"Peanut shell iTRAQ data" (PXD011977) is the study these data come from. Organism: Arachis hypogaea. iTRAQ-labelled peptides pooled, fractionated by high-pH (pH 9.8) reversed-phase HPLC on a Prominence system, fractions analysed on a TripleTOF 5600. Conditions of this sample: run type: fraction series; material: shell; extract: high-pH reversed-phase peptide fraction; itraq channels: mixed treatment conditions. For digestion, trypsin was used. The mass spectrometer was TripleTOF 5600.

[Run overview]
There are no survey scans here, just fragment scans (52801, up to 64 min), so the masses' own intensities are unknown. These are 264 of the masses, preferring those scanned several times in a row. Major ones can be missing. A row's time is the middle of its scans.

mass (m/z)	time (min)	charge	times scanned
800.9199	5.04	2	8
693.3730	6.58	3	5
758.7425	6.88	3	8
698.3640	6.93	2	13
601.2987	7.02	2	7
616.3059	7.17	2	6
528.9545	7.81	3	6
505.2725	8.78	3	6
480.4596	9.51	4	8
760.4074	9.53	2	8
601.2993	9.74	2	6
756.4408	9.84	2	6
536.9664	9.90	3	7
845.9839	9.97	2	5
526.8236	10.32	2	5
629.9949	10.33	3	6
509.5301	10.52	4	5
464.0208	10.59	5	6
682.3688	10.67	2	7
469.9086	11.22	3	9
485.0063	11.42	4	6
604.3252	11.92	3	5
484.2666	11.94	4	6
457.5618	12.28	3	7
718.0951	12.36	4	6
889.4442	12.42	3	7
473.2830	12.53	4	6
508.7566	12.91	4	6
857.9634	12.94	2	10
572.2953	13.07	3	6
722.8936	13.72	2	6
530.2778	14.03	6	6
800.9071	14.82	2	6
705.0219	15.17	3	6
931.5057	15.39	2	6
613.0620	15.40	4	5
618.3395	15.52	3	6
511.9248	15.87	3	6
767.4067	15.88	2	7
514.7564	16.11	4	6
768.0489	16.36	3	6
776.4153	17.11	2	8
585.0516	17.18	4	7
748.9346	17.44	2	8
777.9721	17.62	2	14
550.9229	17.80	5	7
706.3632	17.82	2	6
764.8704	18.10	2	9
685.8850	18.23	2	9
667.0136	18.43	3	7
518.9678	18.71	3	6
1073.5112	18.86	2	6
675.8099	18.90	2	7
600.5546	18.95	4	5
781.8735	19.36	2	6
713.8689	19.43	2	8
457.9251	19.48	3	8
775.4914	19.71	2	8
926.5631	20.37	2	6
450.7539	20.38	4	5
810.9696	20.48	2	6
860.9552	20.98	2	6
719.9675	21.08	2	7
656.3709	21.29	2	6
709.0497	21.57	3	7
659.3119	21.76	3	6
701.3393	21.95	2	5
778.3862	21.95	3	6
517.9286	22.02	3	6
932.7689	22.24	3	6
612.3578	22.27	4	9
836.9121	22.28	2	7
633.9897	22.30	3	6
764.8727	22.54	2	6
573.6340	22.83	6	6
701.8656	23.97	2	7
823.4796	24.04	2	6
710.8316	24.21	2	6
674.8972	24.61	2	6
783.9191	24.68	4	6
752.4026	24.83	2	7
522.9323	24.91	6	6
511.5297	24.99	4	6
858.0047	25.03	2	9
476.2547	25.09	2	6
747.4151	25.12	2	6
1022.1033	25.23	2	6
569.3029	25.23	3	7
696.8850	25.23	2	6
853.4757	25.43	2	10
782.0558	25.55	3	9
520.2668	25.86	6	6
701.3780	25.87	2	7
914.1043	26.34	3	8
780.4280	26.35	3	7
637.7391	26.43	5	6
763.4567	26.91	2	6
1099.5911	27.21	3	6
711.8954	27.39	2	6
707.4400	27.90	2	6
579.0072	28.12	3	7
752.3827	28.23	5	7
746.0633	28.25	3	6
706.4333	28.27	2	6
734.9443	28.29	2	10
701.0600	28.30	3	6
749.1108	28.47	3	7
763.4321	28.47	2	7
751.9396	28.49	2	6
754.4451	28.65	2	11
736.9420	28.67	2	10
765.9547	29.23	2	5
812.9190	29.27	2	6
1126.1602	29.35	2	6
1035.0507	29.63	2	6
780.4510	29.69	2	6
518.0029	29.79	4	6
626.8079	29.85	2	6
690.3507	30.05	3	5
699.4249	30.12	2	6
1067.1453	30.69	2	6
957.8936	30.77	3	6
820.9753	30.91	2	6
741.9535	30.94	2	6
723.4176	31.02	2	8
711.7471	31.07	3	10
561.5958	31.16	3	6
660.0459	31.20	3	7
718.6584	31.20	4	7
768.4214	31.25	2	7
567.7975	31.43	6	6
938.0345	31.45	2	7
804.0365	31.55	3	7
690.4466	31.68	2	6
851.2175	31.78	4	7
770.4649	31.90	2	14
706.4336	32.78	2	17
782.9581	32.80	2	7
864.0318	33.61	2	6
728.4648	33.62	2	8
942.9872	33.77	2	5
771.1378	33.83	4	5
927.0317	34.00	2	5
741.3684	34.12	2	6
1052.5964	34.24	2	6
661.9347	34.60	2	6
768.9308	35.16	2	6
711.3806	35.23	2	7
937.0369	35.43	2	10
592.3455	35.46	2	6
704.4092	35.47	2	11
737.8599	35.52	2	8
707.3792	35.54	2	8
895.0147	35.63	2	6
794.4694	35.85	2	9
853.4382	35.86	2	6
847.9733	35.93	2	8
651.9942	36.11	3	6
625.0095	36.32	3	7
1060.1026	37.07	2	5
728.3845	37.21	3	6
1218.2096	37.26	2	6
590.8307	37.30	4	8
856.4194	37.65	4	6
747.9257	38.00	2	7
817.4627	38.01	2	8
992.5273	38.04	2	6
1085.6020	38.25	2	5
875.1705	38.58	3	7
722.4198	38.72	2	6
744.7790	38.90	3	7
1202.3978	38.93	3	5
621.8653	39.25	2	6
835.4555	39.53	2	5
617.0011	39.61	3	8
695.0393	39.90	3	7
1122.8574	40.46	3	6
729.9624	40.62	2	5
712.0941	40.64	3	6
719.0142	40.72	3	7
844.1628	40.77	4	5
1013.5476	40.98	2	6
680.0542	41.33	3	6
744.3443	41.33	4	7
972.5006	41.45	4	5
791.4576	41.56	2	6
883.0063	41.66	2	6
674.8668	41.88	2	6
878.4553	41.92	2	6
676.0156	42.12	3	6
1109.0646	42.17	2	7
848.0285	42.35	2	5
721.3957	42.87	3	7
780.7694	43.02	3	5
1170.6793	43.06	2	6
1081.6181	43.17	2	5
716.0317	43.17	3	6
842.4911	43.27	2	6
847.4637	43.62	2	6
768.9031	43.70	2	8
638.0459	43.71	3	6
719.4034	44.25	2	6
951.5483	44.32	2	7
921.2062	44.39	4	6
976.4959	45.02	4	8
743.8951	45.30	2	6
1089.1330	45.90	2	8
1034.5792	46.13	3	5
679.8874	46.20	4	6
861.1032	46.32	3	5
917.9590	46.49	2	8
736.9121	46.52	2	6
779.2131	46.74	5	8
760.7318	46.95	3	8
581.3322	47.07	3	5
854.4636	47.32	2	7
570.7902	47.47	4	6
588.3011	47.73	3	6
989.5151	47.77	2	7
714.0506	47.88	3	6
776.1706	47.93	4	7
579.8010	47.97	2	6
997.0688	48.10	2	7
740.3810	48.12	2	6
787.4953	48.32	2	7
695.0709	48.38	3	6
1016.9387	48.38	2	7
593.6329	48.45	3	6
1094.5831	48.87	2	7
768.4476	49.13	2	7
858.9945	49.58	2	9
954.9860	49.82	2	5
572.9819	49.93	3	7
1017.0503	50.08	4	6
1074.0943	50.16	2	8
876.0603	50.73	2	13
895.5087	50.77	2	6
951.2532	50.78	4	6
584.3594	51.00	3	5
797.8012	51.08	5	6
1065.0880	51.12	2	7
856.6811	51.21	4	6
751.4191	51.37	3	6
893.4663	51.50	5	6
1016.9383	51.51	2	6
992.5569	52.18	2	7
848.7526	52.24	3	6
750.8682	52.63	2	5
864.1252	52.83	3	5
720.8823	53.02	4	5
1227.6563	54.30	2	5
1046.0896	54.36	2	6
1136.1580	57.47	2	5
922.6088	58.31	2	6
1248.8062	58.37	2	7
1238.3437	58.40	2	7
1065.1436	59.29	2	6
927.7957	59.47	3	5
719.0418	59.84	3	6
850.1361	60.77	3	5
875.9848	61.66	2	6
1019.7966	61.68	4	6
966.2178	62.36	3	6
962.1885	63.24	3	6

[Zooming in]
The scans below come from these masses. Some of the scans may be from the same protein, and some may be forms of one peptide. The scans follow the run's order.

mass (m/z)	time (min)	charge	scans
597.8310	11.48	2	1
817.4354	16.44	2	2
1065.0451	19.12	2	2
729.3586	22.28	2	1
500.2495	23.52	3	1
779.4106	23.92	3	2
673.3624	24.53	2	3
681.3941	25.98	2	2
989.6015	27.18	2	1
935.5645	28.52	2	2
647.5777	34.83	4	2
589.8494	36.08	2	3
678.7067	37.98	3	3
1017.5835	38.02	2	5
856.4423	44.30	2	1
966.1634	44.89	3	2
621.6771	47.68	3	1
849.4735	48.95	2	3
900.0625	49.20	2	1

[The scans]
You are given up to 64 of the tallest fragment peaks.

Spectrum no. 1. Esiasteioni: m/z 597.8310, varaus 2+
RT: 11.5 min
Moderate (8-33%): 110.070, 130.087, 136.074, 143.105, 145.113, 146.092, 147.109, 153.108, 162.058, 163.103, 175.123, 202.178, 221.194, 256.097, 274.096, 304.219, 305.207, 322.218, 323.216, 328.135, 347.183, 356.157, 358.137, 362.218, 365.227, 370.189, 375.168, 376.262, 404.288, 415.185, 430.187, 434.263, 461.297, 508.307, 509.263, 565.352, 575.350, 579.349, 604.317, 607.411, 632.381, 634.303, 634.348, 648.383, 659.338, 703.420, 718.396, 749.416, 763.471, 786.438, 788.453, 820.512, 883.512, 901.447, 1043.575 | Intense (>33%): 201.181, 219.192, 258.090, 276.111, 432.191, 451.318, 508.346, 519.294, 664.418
Fragment assignments: no ion series assigned
Proposed peptides: not identified

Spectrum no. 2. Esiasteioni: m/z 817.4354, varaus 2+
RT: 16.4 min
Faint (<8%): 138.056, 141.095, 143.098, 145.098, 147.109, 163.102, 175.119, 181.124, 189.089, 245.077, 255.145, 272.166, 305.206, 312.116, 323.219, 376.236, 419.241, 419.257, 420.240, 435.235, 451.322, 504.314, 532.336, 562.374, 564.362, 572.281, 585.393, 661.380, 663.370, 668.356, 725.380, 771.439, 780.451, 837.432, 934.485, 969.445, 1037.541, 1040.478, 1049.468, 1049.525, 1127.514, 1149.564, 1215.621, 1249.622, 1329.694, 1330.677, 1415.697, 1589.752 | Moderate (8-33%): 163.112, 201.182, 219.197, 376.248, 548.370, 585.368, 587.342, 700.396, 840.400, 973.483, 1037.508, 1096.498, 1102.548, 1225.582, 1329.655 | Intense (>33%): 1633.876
Fragment assignments: 451.322 y(1); 1102.548 y(6); 1215.621 y(7); 419.257 b(1); 532.336 b(2); 661.380 b(3); 1633.876 parent
Proposed peptides:
* [iTRAQ8plex]-NIEAYQC[Carbamidomethyl]K[iTRAQ8plex], probability 90%

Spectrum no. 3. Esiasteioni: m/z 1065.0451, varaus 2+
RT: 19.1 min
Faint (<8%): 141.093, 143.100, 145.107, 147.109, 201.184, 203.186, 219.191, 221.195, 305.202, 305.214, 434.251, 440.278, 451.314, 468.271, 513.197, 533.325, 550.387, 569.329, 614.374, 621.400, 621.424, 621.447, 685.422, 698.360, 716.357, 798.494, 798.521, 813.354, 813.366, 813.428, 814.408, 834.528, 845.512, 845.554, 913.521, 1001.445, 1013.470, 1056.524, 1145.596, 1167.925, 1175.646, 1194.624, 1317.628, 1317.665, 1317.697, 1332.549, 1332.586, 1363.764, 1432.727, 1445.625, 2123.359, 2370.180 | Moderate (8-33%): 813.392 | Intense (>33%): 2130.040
Fragment assignments: 451.314 y(1); 614.374 y(2); 685.422 y(3); 798.494 y(4); 913.521 y(5); 1317.665 y(9); 716.357 y(10)++; 468.271 b(1); 698.360 b(3); 440.278 a(1); 1056.524 parent-NH3++
Proposed peptides:
* [iTRAQ8plex]-YTENGMSEDLAYK[iTRAQ8plex], probability 99%

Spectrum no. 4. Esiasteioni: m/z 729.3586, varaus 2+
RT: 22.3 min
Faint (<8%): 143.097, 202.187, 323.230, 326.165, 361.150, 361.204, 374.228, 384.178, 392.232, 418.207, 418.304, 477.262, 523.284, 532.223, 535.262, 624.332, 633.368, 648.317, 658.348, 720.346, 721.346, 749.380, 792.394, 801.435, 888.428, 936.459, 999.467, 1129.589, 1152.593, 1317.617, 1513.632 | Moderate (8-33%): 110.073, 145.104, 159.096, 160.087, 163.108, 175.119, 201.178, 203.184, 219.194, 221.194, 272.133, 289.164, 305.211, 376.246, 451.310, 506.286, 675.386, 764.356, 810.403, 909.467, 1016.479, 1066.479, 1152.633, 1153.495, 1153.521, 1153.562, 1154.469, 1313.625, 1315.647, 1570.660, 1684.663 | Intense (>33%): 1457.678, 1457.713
Fragment assignments: 175.119 y(1); 289.164 y(2); 418.207 y(3); 648.317 y(5); 1066.479 y(8); 523.284 b(2); 624.332 b(3); 810.403 b(4); 909.467 b(5); 272.133 y(2)-NH3; 532.223 y(4)-NH3; 792.394 b(4)-H2O; 720.346 parent-H2O++; 1457.713 parent; 305.211 whole tag
Proposed peptides:
* [iTRAQ8plex]-SMTWVMENR, probability 99%

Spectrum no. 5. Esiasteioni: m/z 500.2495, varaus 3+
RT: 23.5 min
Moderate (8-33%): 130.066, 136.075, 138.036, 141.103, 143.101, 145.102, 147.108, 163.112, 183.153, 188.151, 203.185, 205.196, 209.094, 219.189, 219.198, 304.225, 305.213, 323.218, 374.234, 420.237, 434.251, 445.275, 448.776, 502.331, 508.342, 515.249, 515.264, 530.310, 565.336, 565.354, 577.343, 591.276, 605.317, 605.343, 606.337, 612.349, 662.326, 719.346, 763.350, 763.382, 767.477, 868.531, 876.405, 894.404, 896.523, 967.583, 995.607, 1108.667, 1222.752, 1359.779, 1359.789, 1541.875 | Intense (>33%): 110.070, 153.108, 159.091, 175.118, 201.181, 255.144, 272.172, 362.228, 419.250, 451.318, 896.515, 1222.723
Fragment assignments: 175.118 y(1); 272.172 y(2); 515.264 y(4); 662.326 y(5); 763.382 y(6); 894.404 y(7); 419.250 b(1); 605.343 b(2); 255.144 y(2)-NH3; 876.405 y(7)-H2O; 719.346 b(3)-NH3; 577.343 a(2); 159.091 imm W; 305.213 whole tag
Proposed peptides:
* [iTRAQ8plex]-NWMTFNEPR, probability 99%

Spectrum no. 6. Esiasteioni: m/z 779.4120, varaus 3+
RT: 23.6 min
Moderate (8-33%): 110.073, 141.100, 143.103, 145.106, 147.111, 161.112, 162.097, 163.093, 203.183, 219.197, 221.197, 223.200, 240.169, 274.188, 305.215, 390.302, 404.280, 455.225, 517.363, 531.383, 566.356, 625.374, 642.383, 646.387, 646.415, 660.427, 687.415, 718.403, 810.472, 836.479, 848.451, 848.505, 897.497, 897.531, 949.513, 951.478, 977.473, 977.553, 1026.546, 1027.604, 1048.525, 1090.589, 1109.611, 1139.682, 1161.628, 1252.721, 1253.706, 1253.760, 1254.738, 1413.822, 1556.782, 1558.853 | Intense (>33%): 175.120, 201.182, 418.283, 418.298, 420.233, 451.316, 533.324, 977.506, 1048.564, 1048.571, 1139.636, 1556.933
Fragment assignments: 451.316 y(1); 566.356 y(2); 836.479 y(5); 420.233 b(1); 533.324 b(2); 646.415 b(3); 848.451 b(5); 977.506 b(6); 1090.589 b(7); 1161.628 b(8); 949.513 a(6)
Proposed peptides:
* [iTRAQ8plex]-DILSDELAQPNGNVDK[iTRAQ8plex], probability 99%

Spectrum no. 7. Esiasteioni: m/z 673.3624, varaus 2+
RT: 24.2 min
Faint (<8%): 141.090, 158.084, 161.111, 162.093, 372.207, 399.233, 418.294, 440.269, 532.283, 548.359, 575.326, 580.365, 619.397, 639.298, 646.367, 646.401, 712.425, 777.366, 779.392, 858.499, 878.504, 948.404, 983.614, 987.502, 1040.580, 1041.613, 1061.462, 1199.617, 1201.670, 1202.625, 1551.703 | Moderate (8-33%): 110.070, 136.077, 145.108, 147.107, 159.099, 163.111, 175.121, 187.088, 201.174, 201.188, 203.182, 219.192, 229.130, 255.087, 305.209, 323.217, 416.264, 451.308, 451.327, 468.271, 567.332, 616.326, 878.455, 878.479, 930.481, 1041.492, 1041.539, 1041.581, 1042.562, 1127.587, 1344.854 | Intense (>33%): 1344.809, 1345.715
Fragment assignments: 175.121 y(1); 416.264 y(4); 779.392 y(7); 878.479 y(8); 468.271 b(1); 567.332 b(2); 930.481 b(5); 987.502 b(6); 229.130 y(2)-NH3; 399.233 y(4)-NH3; 440.269 a(1); 136.077 imm Y; 305.209 whole tag
Proposed peptides:
* [iTRAQ8plex]-YVTFDGLAR, probability 99%

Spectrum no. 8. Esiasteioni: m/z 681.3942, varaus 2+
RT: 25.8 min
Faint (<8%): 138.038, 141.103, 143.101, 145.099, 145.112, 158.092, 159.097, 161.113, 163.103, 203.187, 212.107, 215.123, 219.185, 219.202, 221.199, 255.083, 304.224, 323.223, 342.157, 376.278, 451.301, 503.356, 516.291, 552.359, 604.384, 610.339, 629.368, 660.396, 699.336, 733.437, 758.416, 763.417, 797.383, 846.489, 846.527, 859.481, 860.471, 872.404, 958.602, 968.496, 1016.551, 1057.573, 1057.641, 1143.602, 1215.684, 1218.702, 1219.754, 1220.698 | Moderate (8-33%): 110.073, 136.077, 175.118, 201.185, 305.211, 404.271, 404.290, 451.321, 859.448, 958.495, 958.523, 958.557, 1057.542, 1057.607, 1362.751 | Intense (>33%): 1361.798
Fragment assignments: 175.118 y(1); 516.291 y(5); 629.368 y(6); 758.416 y(7); 859.448 y(8); 958.523 y(9); 503.356 b(2); 733.437 b(4); 846.527 b(5); 158.092 y(1)-NH3; 1361.798 parent; 305.211 whole tag
Proposed peptides:
* [iTRAQ8plex]-VVTELANVGR, probability 99%

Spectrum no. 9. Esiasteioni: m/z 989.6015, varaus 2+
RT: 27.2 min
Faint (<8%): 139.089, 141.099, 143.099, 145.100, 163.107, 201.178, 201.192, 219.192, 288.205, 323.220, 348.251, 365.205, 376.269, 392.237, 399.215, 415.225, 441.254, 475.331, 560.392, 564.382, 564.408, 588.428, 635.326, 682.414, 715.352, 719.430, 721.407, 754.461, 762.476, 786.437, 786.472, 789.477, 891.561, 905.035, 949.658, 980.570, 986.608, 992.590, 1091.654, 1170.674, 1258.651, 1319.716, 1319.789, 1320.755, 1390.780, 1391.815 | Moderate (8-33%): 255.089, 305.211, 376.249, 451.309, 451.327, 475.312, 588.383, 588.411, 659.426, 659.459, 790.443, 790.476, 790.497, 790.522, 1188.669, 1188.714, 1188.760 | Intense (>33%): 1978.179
Fragment assignments: 451.327 y(1); 564.408 y(2); 790.497 y(4); 891.561 y(5); 992.590 y(6); 1091.654 y(7); 1390.780 y(10); 376.249 b(1); 475.312 b(2); 588.411 b(3); 790.476 b(5); 986.608 b(7); 1188.714 b(9); 1170.674 b(9)-H2O; 348.251 a(1); 1978.179 parent; 305.211 whole tag
Proposed peptides:
* [iTRAQ8plex]-AVIAMPVTTPEIK[iTRAQ8plex], probability 99%

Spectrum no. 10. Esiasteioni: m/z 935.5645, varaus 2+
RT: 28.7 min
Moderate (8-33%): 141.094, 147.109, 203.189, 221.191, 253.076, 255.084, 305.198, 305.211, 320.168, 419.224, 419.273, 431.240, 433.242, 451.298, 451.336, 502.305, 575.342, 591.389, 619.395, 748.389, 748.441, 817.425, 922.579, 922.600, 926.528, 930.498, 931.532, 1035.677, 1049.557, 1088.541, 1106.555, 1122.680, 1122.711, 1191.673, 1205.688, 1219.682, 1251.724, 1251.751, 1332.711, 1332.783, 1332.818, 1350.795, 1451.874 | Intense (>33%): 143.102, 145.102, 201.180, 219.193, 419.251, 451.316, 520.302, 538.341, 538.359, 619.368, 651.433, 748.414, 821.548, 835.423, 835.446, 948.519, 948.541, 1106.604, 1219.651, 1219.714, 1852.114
Fragment assignments: 451.316 y(1); 538.359 y(2); 651.433 y(3); 821.548 y(5); 922.579 y(6); 1035.677 y(7); 1122.711 y(8); 1251.751 y(9); 1350.795 y(10); 1451.874 y(11); 419.251 b(1); 520.302 b(2); 619.368 b(3); 748.414 b(4); 835.446 b(5); 948.541 b(6); 1106.604 b(8); 1219.682 b(9); 1332.783 b(10); 1332.818 y(10)-H2O; 817.425 b(5)-H2O; 305.211 whole tag
Proposed peptides:
* [iTRAQ8plex]-NTVESITGIISK[iTRAQ8plex], probability 99%

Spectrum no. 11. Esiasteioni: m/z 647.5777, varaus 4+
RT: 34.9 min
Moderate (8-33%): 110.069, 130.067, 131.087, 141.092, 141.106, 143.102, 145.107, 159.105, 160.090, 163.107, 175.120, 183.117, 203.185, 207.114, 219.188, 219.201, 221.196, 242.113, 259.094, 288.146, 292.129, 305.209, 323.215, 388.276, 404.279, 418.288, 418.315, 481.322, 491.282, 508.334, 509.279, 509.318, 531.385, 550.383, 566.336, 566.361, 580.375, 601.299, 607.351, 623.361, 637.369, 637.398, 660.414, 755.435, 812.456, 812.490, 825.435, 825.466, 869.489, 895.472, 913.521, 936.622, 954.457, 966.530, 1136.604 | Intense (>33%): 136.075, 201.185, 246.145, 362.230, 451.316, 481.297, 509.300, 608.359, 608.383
Fragment assignments: 451.316 y(1); 566.336 y(2); 637.369 y(3); 825.435 y(5); 362.230 b(1); 509.300 b(2); 608.383 b(3); 755.435 b(4); 812.456 b(5); 913.521 b(6); 491.282 b(2)-H2O; 966.530 b(7)-H2O; 481.297 a(2); 580.375 a(3); 136.075 imm Y; 305.209 whole tag
Proposed peptides:
* [iTRAQ8plex]-GFVFGTATSAYQVEGMADK[iTRAQ8plex], probability 99%

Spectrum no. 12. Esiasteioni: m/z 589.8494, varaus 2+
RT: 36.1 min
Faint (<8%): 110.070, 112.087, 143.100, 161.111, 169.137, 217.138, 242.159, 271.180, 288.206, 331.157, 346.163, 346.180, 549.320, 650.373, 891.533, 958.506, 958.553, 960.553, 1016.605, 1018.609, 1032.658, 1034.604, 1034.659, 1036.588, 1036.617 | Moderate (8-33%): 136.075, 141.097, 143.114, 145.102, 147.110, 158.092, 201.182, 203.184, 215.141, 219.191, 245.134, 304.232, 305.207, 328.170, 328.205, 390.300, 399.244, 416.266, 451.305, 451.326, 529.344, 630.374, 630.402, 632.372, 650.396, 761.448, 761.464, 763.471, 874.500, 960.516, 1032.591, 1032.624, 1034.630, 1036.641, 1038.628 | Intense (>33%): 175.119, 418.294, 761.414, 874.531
Fragment assignments: 175.119 y(1); 288.206 y(2); 416.266 y(4); 529.344 y(5); 630.402 y(6); 761.448 y(7); 418.294 b(1); 650.396 b(3); 763.471 b(4); 891.533 b(6); 158.092 y(1)-NH3; 271.180 y(2)-NH3; 328.205 y(3)-NH3; 399.244 y(4)-NH3; 632.372 b(3)-H2O; 390.300 a(1); 328.170 internal-MTL-H2O; 346.180 internal-MTL; 112.087 imm R-NH3
Proposed peptides:
* [iTRAQ8plex]-LMTLAGLR, probability 99%

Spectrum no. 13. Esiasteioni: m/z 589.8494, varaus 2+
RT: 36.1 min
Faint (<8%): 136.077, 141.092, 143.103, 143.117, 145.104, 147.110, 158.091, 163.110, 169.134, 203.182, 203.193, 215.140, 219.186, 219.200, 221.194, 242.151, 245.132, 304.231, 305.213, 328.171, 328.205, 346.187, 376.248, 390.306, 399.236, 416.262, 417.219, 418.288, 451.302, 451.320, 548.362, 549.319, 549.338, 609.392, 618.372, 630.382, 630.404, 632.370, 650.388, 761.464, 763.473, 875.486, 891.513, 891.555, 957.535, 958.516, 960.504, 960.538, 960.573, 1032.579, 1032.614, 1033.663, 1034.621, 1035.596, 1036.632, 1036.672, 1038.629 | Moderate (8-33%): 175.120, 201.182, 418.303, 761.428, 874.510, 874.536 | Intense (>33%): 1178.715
The same precursor as scan 12 and at about the same time. Shared peaks include scan 12's b(1), b(3), b(4), b(6), y(1) and y(4).
Fragment assignments: 175.120 y(1); 416.262 y(4); 630.382 y(6); 761.428 y(7); 418.303 b(1); 549.338 b(2); 650.388 b(3); 763.473 b(4); 891.513 b(6); 158.091 y(1)-NH3; 399.236 y(4)-NH3; 632.370 b(3)-H2O; 390.306 a(1); 305.213 whole tag
Proposed peptides:
* [iTRAQ8plex]-LMTLAGLR, probability 99%

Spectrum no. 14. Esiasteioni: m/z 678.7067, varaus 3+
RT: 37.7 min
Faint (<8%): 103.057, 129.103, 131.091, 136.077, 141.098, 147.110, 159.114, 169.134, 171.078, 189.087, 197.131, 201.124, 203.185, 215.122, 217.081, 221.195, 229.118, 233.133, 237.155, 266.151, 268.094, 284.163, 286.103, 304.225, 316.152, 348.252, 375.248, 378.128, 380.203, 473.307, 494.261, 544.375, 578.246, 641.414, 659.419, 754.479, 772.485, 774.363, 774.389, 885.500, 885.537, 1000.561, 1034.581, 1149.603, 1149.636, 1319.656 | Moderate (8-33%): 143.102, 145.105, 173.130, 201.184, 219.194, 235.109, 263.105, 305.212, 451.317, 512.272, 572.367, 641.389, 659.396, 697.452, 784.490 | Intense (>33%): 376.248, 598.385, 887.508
Fragment assignments: 451.317 y(1); 598.385 y(2); 697.452 y(3); 784.490 y(4); 885.537 y(5); 1000.561 y(6); 376.248 b(1); 473.307 b(2); 572.367 b(3); 659.396 b(4); 772.485 b(5); 887.508 b(6); 1034.581 b(7); 1149.603 b(8); 641.389 b(4)-H2O; 754.479 b(5)-H2O; 1319.656 b(10)-H2O; 348.252 a(1); 544.375 a(3); 171.078 internal-TS-H2O; 173.130 internal-SL-CO; 189.087 internal-TS; 201.124 internal-SL; 217.081 internal-DT; 229.118 internal-LD; 316.152 internal-SLD; 378.128 internal-DFD; 512.272 internal-PVSLD; 305.212 whole tag
Proposed peptides:
* [iTRAQ8plex]-APVSLDFDTSVFK[iTRAQ8plex], probability 99%

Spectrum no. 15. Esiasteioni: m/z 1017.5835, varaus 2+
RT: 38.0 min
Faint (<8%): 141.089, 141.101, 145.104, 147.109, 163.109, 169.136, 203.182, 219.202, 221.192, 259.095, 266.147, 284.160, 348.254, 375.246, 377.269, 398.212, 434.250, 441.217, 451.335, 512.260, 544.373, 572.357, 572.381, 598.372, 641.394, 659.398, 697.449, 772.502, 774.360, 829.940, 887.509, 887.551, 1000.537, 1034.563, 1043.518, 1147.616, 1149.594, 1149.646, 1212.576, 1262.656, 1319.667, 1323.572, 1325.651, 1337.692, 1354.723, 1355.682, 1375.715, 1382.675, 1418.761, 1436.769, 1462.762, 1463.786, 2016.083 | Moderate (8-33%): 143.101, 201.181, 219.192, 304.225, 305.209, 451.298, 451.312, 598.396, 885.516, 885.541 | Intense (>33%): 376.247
Same neutral mass as scan 14, at another charge and at about the same time. Recurring here: that scan's b(5), b(6), b(7), b(8), y(1), y(2), y(3) and y(5).
Fragment assignments: 451.312 y(1); 598.396 y(2); 697.449 y(3); 885.541 y(5); 1000.537 y(6); 1147.616 y(7); 1262.656 y(8); 1375.715 y(9); 1462.762 y(10); 829.940 y(12)++; 376.247 b(1); 572.381 b(3); 659.398 b(4); 772.502 b(5); 887.509 b(6); 1034.563 b(7); 1149.594 b(8); 1337.692 b(10); 1436.769 b(11); 641.394 b(4)-H2O; 1319.667 b(10)-H2O; 1418.761 b(11)-H2O; 348.254 a(1); 544.373 a(3); 266.147 internal-PVS-H2O; 284.160 internal-PVS; 305.209 whole tag
Proposed peptides:
* [iTRAQ8plex]-APVSLDFDTSVFK[iTRAQ8plex], probability 99%

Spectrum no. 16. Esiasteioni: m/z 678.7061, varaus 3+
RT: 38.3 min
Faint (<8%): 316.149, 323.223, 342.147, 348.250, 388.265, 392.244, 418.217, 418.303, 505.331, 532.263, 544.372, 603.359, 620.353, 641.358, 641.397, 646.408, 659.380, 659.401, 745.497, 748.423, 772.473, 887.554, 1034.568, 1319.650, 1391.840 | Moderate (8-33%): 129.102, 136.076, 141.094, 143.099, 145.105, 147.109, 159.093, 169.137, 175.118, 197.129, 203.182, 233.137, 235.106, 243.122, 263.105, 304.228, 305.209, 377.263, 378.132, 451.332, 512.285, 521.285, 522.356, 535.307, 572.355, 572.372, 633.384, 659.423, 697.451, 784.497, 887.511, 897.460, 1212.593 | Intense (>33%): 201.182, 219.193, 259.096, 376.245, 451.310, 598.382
Same precursor as scan 14. Recurring here: that scan's b(4), b(5), b(6), b(7), y(1), y(2), y(3) and y(4).
Fragment assignments: 451.310 y(1); 598.382 y(2); 697.451 y(3); 784.497 y(4); 521.285 y(11)+++; 376.245 b(1); 572.372 b(3); 659.401 b(4); 772.473 b(5); 887.511 b(6); 1034.568 b(7); 641.397 b(4)-H2O; 1319.650 b(10)-H2O; 348.250 a(1); 544.372 a(3); 316.149 internal-SLD; 305.209 whole tag
Proposed peptides:
* [iTRAQ8plex]-APVSLDFDTSVFK[iTRAQ8plex], probability 99%

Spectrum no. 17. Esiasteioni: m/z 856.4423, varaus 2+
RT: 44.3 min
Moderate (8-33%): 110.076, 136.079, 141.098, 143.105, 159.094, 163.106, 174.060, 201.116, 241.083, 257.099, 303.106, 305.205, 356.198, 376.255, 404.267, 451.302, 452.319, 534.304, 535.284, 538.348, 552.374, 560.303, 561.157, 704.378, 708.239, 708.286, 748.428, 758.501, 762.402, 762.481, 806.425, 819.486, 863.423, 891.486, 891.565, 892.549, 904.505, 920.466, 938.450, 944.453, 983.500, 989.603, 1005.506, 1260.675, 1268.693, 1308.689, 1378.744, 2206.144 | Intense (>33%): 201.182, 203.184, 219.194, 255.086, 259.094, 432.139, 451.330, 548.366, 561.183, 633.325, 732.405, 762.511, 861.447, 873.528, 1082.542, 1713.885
Fragment assignments: 451.330 y(1); 552.374 y(2); 762.511 y(4); 891.565 y(5); 174.060 b(1); 303.106 b(2); 432.139 b(3); 561.183 b(4); 873.528 y(5)-H2O
Proposed peptides:
* [Acetyl]-MEEEFIEPLTK[iTRAQ8plex], probability 75%

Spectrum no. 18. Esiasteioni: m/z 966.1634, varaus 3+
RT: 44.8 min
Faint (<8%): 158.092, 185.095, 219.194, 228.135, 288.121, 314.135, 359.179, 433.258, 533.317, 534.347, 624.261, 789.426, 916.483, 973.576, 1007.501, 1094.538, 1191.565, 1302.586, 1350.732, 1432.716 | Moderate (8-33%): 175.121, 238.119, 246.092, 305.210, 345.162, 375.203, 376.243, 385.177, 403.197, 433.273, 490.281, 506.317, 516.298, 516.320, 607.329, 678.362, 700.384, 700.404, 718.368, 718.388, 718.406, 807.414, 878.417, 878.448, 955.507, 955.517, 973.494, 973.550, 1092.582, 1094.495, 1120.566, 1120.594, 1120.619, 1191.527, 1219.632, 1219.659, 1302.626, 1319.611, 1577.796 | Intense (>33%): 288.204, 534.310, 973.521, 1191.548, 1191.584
Fragment assignments: 175.121 y(1); 288.204 y(2); 607.329 y(5); 678.362 y(6); 807.414 y(7); 878.448 y(8); 1094.495 y(10); 1191.565 y(11); 1319.611 y(12); 1432.716 y(13); 376.243 b(1); 433.273 b(2); 534.310 b(3); 718.406 b(5); 973.521 b(8); 1120.594 b(9); 1219.659 b(10); 158.092 y(1)-NH3; 1302.586 y(12)-NH3; 700.384 b(5)-H2O; 955.517 b(8)-H2O; 506.317 a(3); 228.135 internal-NL; 246.092 internal-MN; 288.121 internal-SEA; 314.135 internal-PSE; 345.162 internal-VMN; 359.179 internal-MNL; 403.197 internal-PTGF
Proposed peptides:
* [iTRAQ8plex]-AGTPSPTGFVMNLQPSEAEAGFDIR, probability 99%

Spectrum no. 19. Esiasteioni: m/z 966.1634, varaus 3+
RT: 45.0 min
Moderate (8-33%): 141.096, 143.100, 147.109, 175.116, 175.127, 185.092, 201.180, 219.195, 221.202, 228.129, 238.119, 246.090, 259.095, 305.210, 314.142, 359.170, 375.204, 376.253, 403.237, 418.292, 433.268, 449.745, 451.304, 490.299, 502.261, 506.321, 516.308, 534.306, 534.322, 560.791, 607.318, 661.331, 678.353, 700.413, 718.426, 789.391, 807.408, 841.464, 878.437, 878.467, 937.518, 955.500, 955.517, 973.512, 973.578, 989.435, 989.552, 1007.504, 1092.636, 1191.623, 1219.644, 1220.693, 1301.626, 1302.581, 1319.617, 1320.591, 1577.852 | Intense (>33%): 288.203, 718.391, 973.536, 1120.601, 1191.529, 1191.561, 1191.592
The same precursor as scan 18 and at about the same time. The peaks in common include scan 18's y(1), y(2), y(5), y(6), y(7), y(8), y(11) and y(12).
Fragment assignments: 175.116 y(1); 288.203 y(2); 403.237 y(3); 607.318 y(5); 678.353 y(6); 807.408 y(7); 878.437 y(8); 1191.561 y(11); 1319.617 y(12); 376.253 b(1); 433.268 b(2); 534.322 b(3); 718.391 b(5); 973.536 b(8); 1120.601 b(9); 1219.644 b(10); 1577.852 b(13); 661.331 y(6)-NH3; 789.391 y(7)-H2O; 1301.626 y(12)-H2O; 1302.581 y(12)-NH3; 516.308 b(3)-H2O; 955.517 b(8)-H2O; 506.321 a(3); 185.092 internal-PS; 246.090 internal-MN; 305.210 whole tag
Proposed peptides:
* [iTRAQ8plex]-AGTPSPTGFVMNLQPSEAEAGFDIR, probability 99%

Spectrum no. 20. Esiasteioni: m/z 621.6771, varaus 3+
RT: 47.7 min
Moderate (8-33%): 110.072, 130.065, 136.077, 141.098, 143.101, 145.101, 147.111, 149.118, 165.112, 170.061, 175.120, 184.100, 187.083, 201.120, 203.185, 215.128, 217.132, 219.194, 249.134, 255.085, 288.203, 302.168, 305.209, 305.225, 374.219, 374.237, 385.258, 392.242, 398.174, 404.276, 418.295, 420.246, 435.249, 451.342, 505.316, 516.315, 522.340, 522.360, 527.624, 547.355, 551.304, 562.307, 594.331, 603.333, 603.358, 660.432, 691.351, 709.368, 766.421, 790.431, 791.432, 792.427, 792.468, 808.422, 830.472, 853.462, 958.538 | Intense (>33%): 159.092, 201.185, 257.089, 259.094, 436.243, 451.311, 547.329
Fragment assignments: 175.120 y(1); 288.203 y(2); 516.315 y(4); 603.358 y(5); 830.472 y(7); 958.538 y(8); 392.242 b(1); 792.427 b(5)
Proposed peptides:
* [iTRAQ8plex]-SLATDLQNLSVELR, probability 90%

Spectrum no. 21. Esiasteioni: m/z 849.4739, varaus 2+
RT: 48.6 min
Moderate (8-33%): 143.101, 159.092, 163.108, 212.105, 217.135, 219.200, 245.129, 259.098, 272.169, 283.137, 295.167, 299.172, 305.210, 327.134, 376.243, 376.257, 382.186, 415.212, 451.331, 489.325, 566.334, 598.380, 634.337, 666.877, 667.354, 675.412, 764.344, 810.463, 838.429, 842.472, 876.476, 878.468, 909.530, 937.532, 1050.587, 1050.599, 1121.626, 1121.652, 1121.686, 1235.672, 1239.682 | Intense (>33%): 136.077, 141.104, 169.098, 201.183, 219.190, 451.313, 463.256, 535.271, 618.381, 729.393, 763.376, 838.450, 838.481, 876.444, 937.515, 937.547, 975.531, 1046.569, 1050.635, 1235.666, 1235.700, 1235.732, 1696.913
Fragment assignments: no ion series assigned
Proposed peptides: no peptide assigned

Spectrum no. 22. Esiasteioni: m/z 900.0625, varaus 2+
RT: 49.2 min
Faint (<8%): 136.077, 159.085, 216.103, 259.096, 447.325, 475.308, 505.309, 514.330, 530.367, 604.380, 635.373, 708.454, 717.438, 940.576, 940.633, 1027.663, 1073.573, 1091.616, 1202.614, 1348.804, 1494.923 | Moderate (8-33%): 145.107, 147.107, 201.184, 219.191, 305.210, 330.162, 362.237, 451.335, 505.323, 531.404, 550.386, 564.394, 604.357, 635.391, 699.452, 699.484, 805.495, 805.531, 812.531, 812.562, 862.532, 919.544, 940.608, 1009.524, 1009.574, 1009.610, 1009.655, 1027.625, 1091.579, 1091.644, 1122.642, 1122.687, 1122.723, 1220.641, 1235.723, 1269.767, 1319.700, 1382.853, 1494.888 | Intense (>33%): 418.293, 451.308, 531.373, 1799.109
Fragment assignments: 564.394 y(2); 362.237 b(1); 604.357 b(3); 717.438 b(4); 1122.642 b(7); 1235.723 b(8); 1348.804 b(9); 451.308 y(5)-H2O++; 447.325 a(2); 1799.109 parent; 136.077 imm Y
Proposed peptides:
* [iTRAQ8plex]-GIEIYELIIK[iTRAQ8plex], probability 99%

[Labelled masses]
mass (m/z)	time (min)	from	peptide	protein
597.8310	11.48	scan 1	unknown	-
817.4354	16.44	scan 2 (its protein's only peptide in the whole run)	[iTRAQ8plex]-NIEAYQC[Carbamidomethyl]K[iTRAQ8plex]	Zinc finger PMZ-type domain-containing protein (A0A445DEK5) (rests on one peptide)
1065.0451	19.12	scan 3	[iTRAQ8plex]-YTENGMSEDLAYK[iTRAQ8plex]	a variant or close relative of Ketol-acid reductoisomerase, chloroplastic (A0A445BXM8)
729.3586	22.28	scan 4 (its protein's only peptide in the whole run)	[iTRAQ8plex]-SMTWVMENR	Uncharacterized protein (A0A445C4D0) (rests on one peptide)
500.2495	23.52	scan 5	[iTRAQ8plex]-NWMTFNEPR	Beta-glucosidase (A0A444Z0X0)
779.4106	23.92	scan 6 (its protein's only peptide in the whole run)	[iTRAQ8plex]-DILSDELAQPNGNVDK[iTRAQ8plex]	SUMO-activating enzyme subunit (A0A444XYY5) (rests on one peptide)
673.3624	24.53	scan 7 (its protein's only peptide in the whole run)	[iTRAQ8plex]-YVTFDGLAR	NAD-dependent epimerase/dehydratase domain-containing protein (A0A445EHL4) (rests on one peptide)
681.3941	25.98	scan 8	[iTRAQ8plex]-VVTELANVGR	Threonine dehydratase (A0A445E7H4)
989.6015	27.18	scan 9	[iTRAQ8plex]-AVIAMPVTTPEIK[iTRAQ8plex]	Threonine dehydratase (A0A445E7H4)
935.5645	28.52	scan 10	[iTRAQ8plex]-NTVESITGIISK[iTRAQ8plex]	Ketol-acid reductoisomerase, chloroplastic (A0A445BXM8)
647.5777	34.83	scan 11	[iTRAQ8plex]-GFVFGTATSAYQVEGMADK[iTRAQ8plex]	Beta-glucosidase (A0A444Z0X0)
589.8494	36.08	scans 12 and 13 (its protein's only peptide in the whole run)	[iTRAQ8plex]-LMTLAGLR	glutamine--tRNA ligase (A0A444XUY1) (rests on one peptide)
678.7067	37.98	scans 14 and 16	[iTRAQ8plex]-APVSLDFDTSVFK[iTRAQ8plex]	Ketol-acid reductoisomerase, chloroplastic (A0A445BXM8) (or a close relative)
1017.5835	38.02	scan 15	[iTRAQ8plex]-APVSLDFDTSVFK[iTRAQ8plex]	Ketol-acid reductoisomerase, chloroplastic (A0A445BXM8) (or a close relative)
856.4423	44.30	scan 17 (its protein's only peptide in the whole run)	[Acetyl]-MEEEFIEPLTK[iTRAQ8plex] (uncertain)	Uncharacterized protein (A0A445E0P7), if the peptide is right (rests on one peptide)
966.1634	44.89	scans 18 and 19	[iTRAQ8plex]-AGTPSPTGFVMNLQPSEAEAGFDIR	N-acyl-aliphatic-L-amino acid amidohydrolase (A0A444ZK85)
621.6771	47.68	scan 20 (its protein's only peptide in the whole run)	[iTRAQ8plex]-SLATDLQNLSVELR	t-SNARE coiled-coil homology domain-containing protein (A0A444XK80) (rests on one peptide)
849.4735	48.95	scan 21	unknown	-
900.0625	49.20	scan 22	[iTRAQ8plex]-GIEIYELIIK[iTRAQ8plex]	N-acyl-aliphatic-L-amino acid amidohydrolase (A0A444ZK85)

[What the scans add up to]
- Scans 3, 10, 14, 15 and 16: 3 peptides of Ketol-acid reductoisomerase, chloroplastic (Ahy_A08g039902, A0A445BXM8) or of its close relatives.
- Scans 5 and 11: 2 peptides of Beta-glucosidase (Ahy_B05g075276, A0A444Z0X0). These scans cover residues 52-70 and 204-212 of its 518 residues.
- Scans 8 and 9: 2 peptides of Threonine dehydratase (Ahy_A02g005563, A0A445E7H4). These scans cover residues 206-218 and 428-437 of its 614 residues.
- Scans 18, 19 and 22: 2 peptides of N-acyl-aliphatic-L-amino acid amidohydrolase (Ahy_B04g071210, A0A444ZK85). These scans cover residues 284-308 and 429-438 of its 456 residues.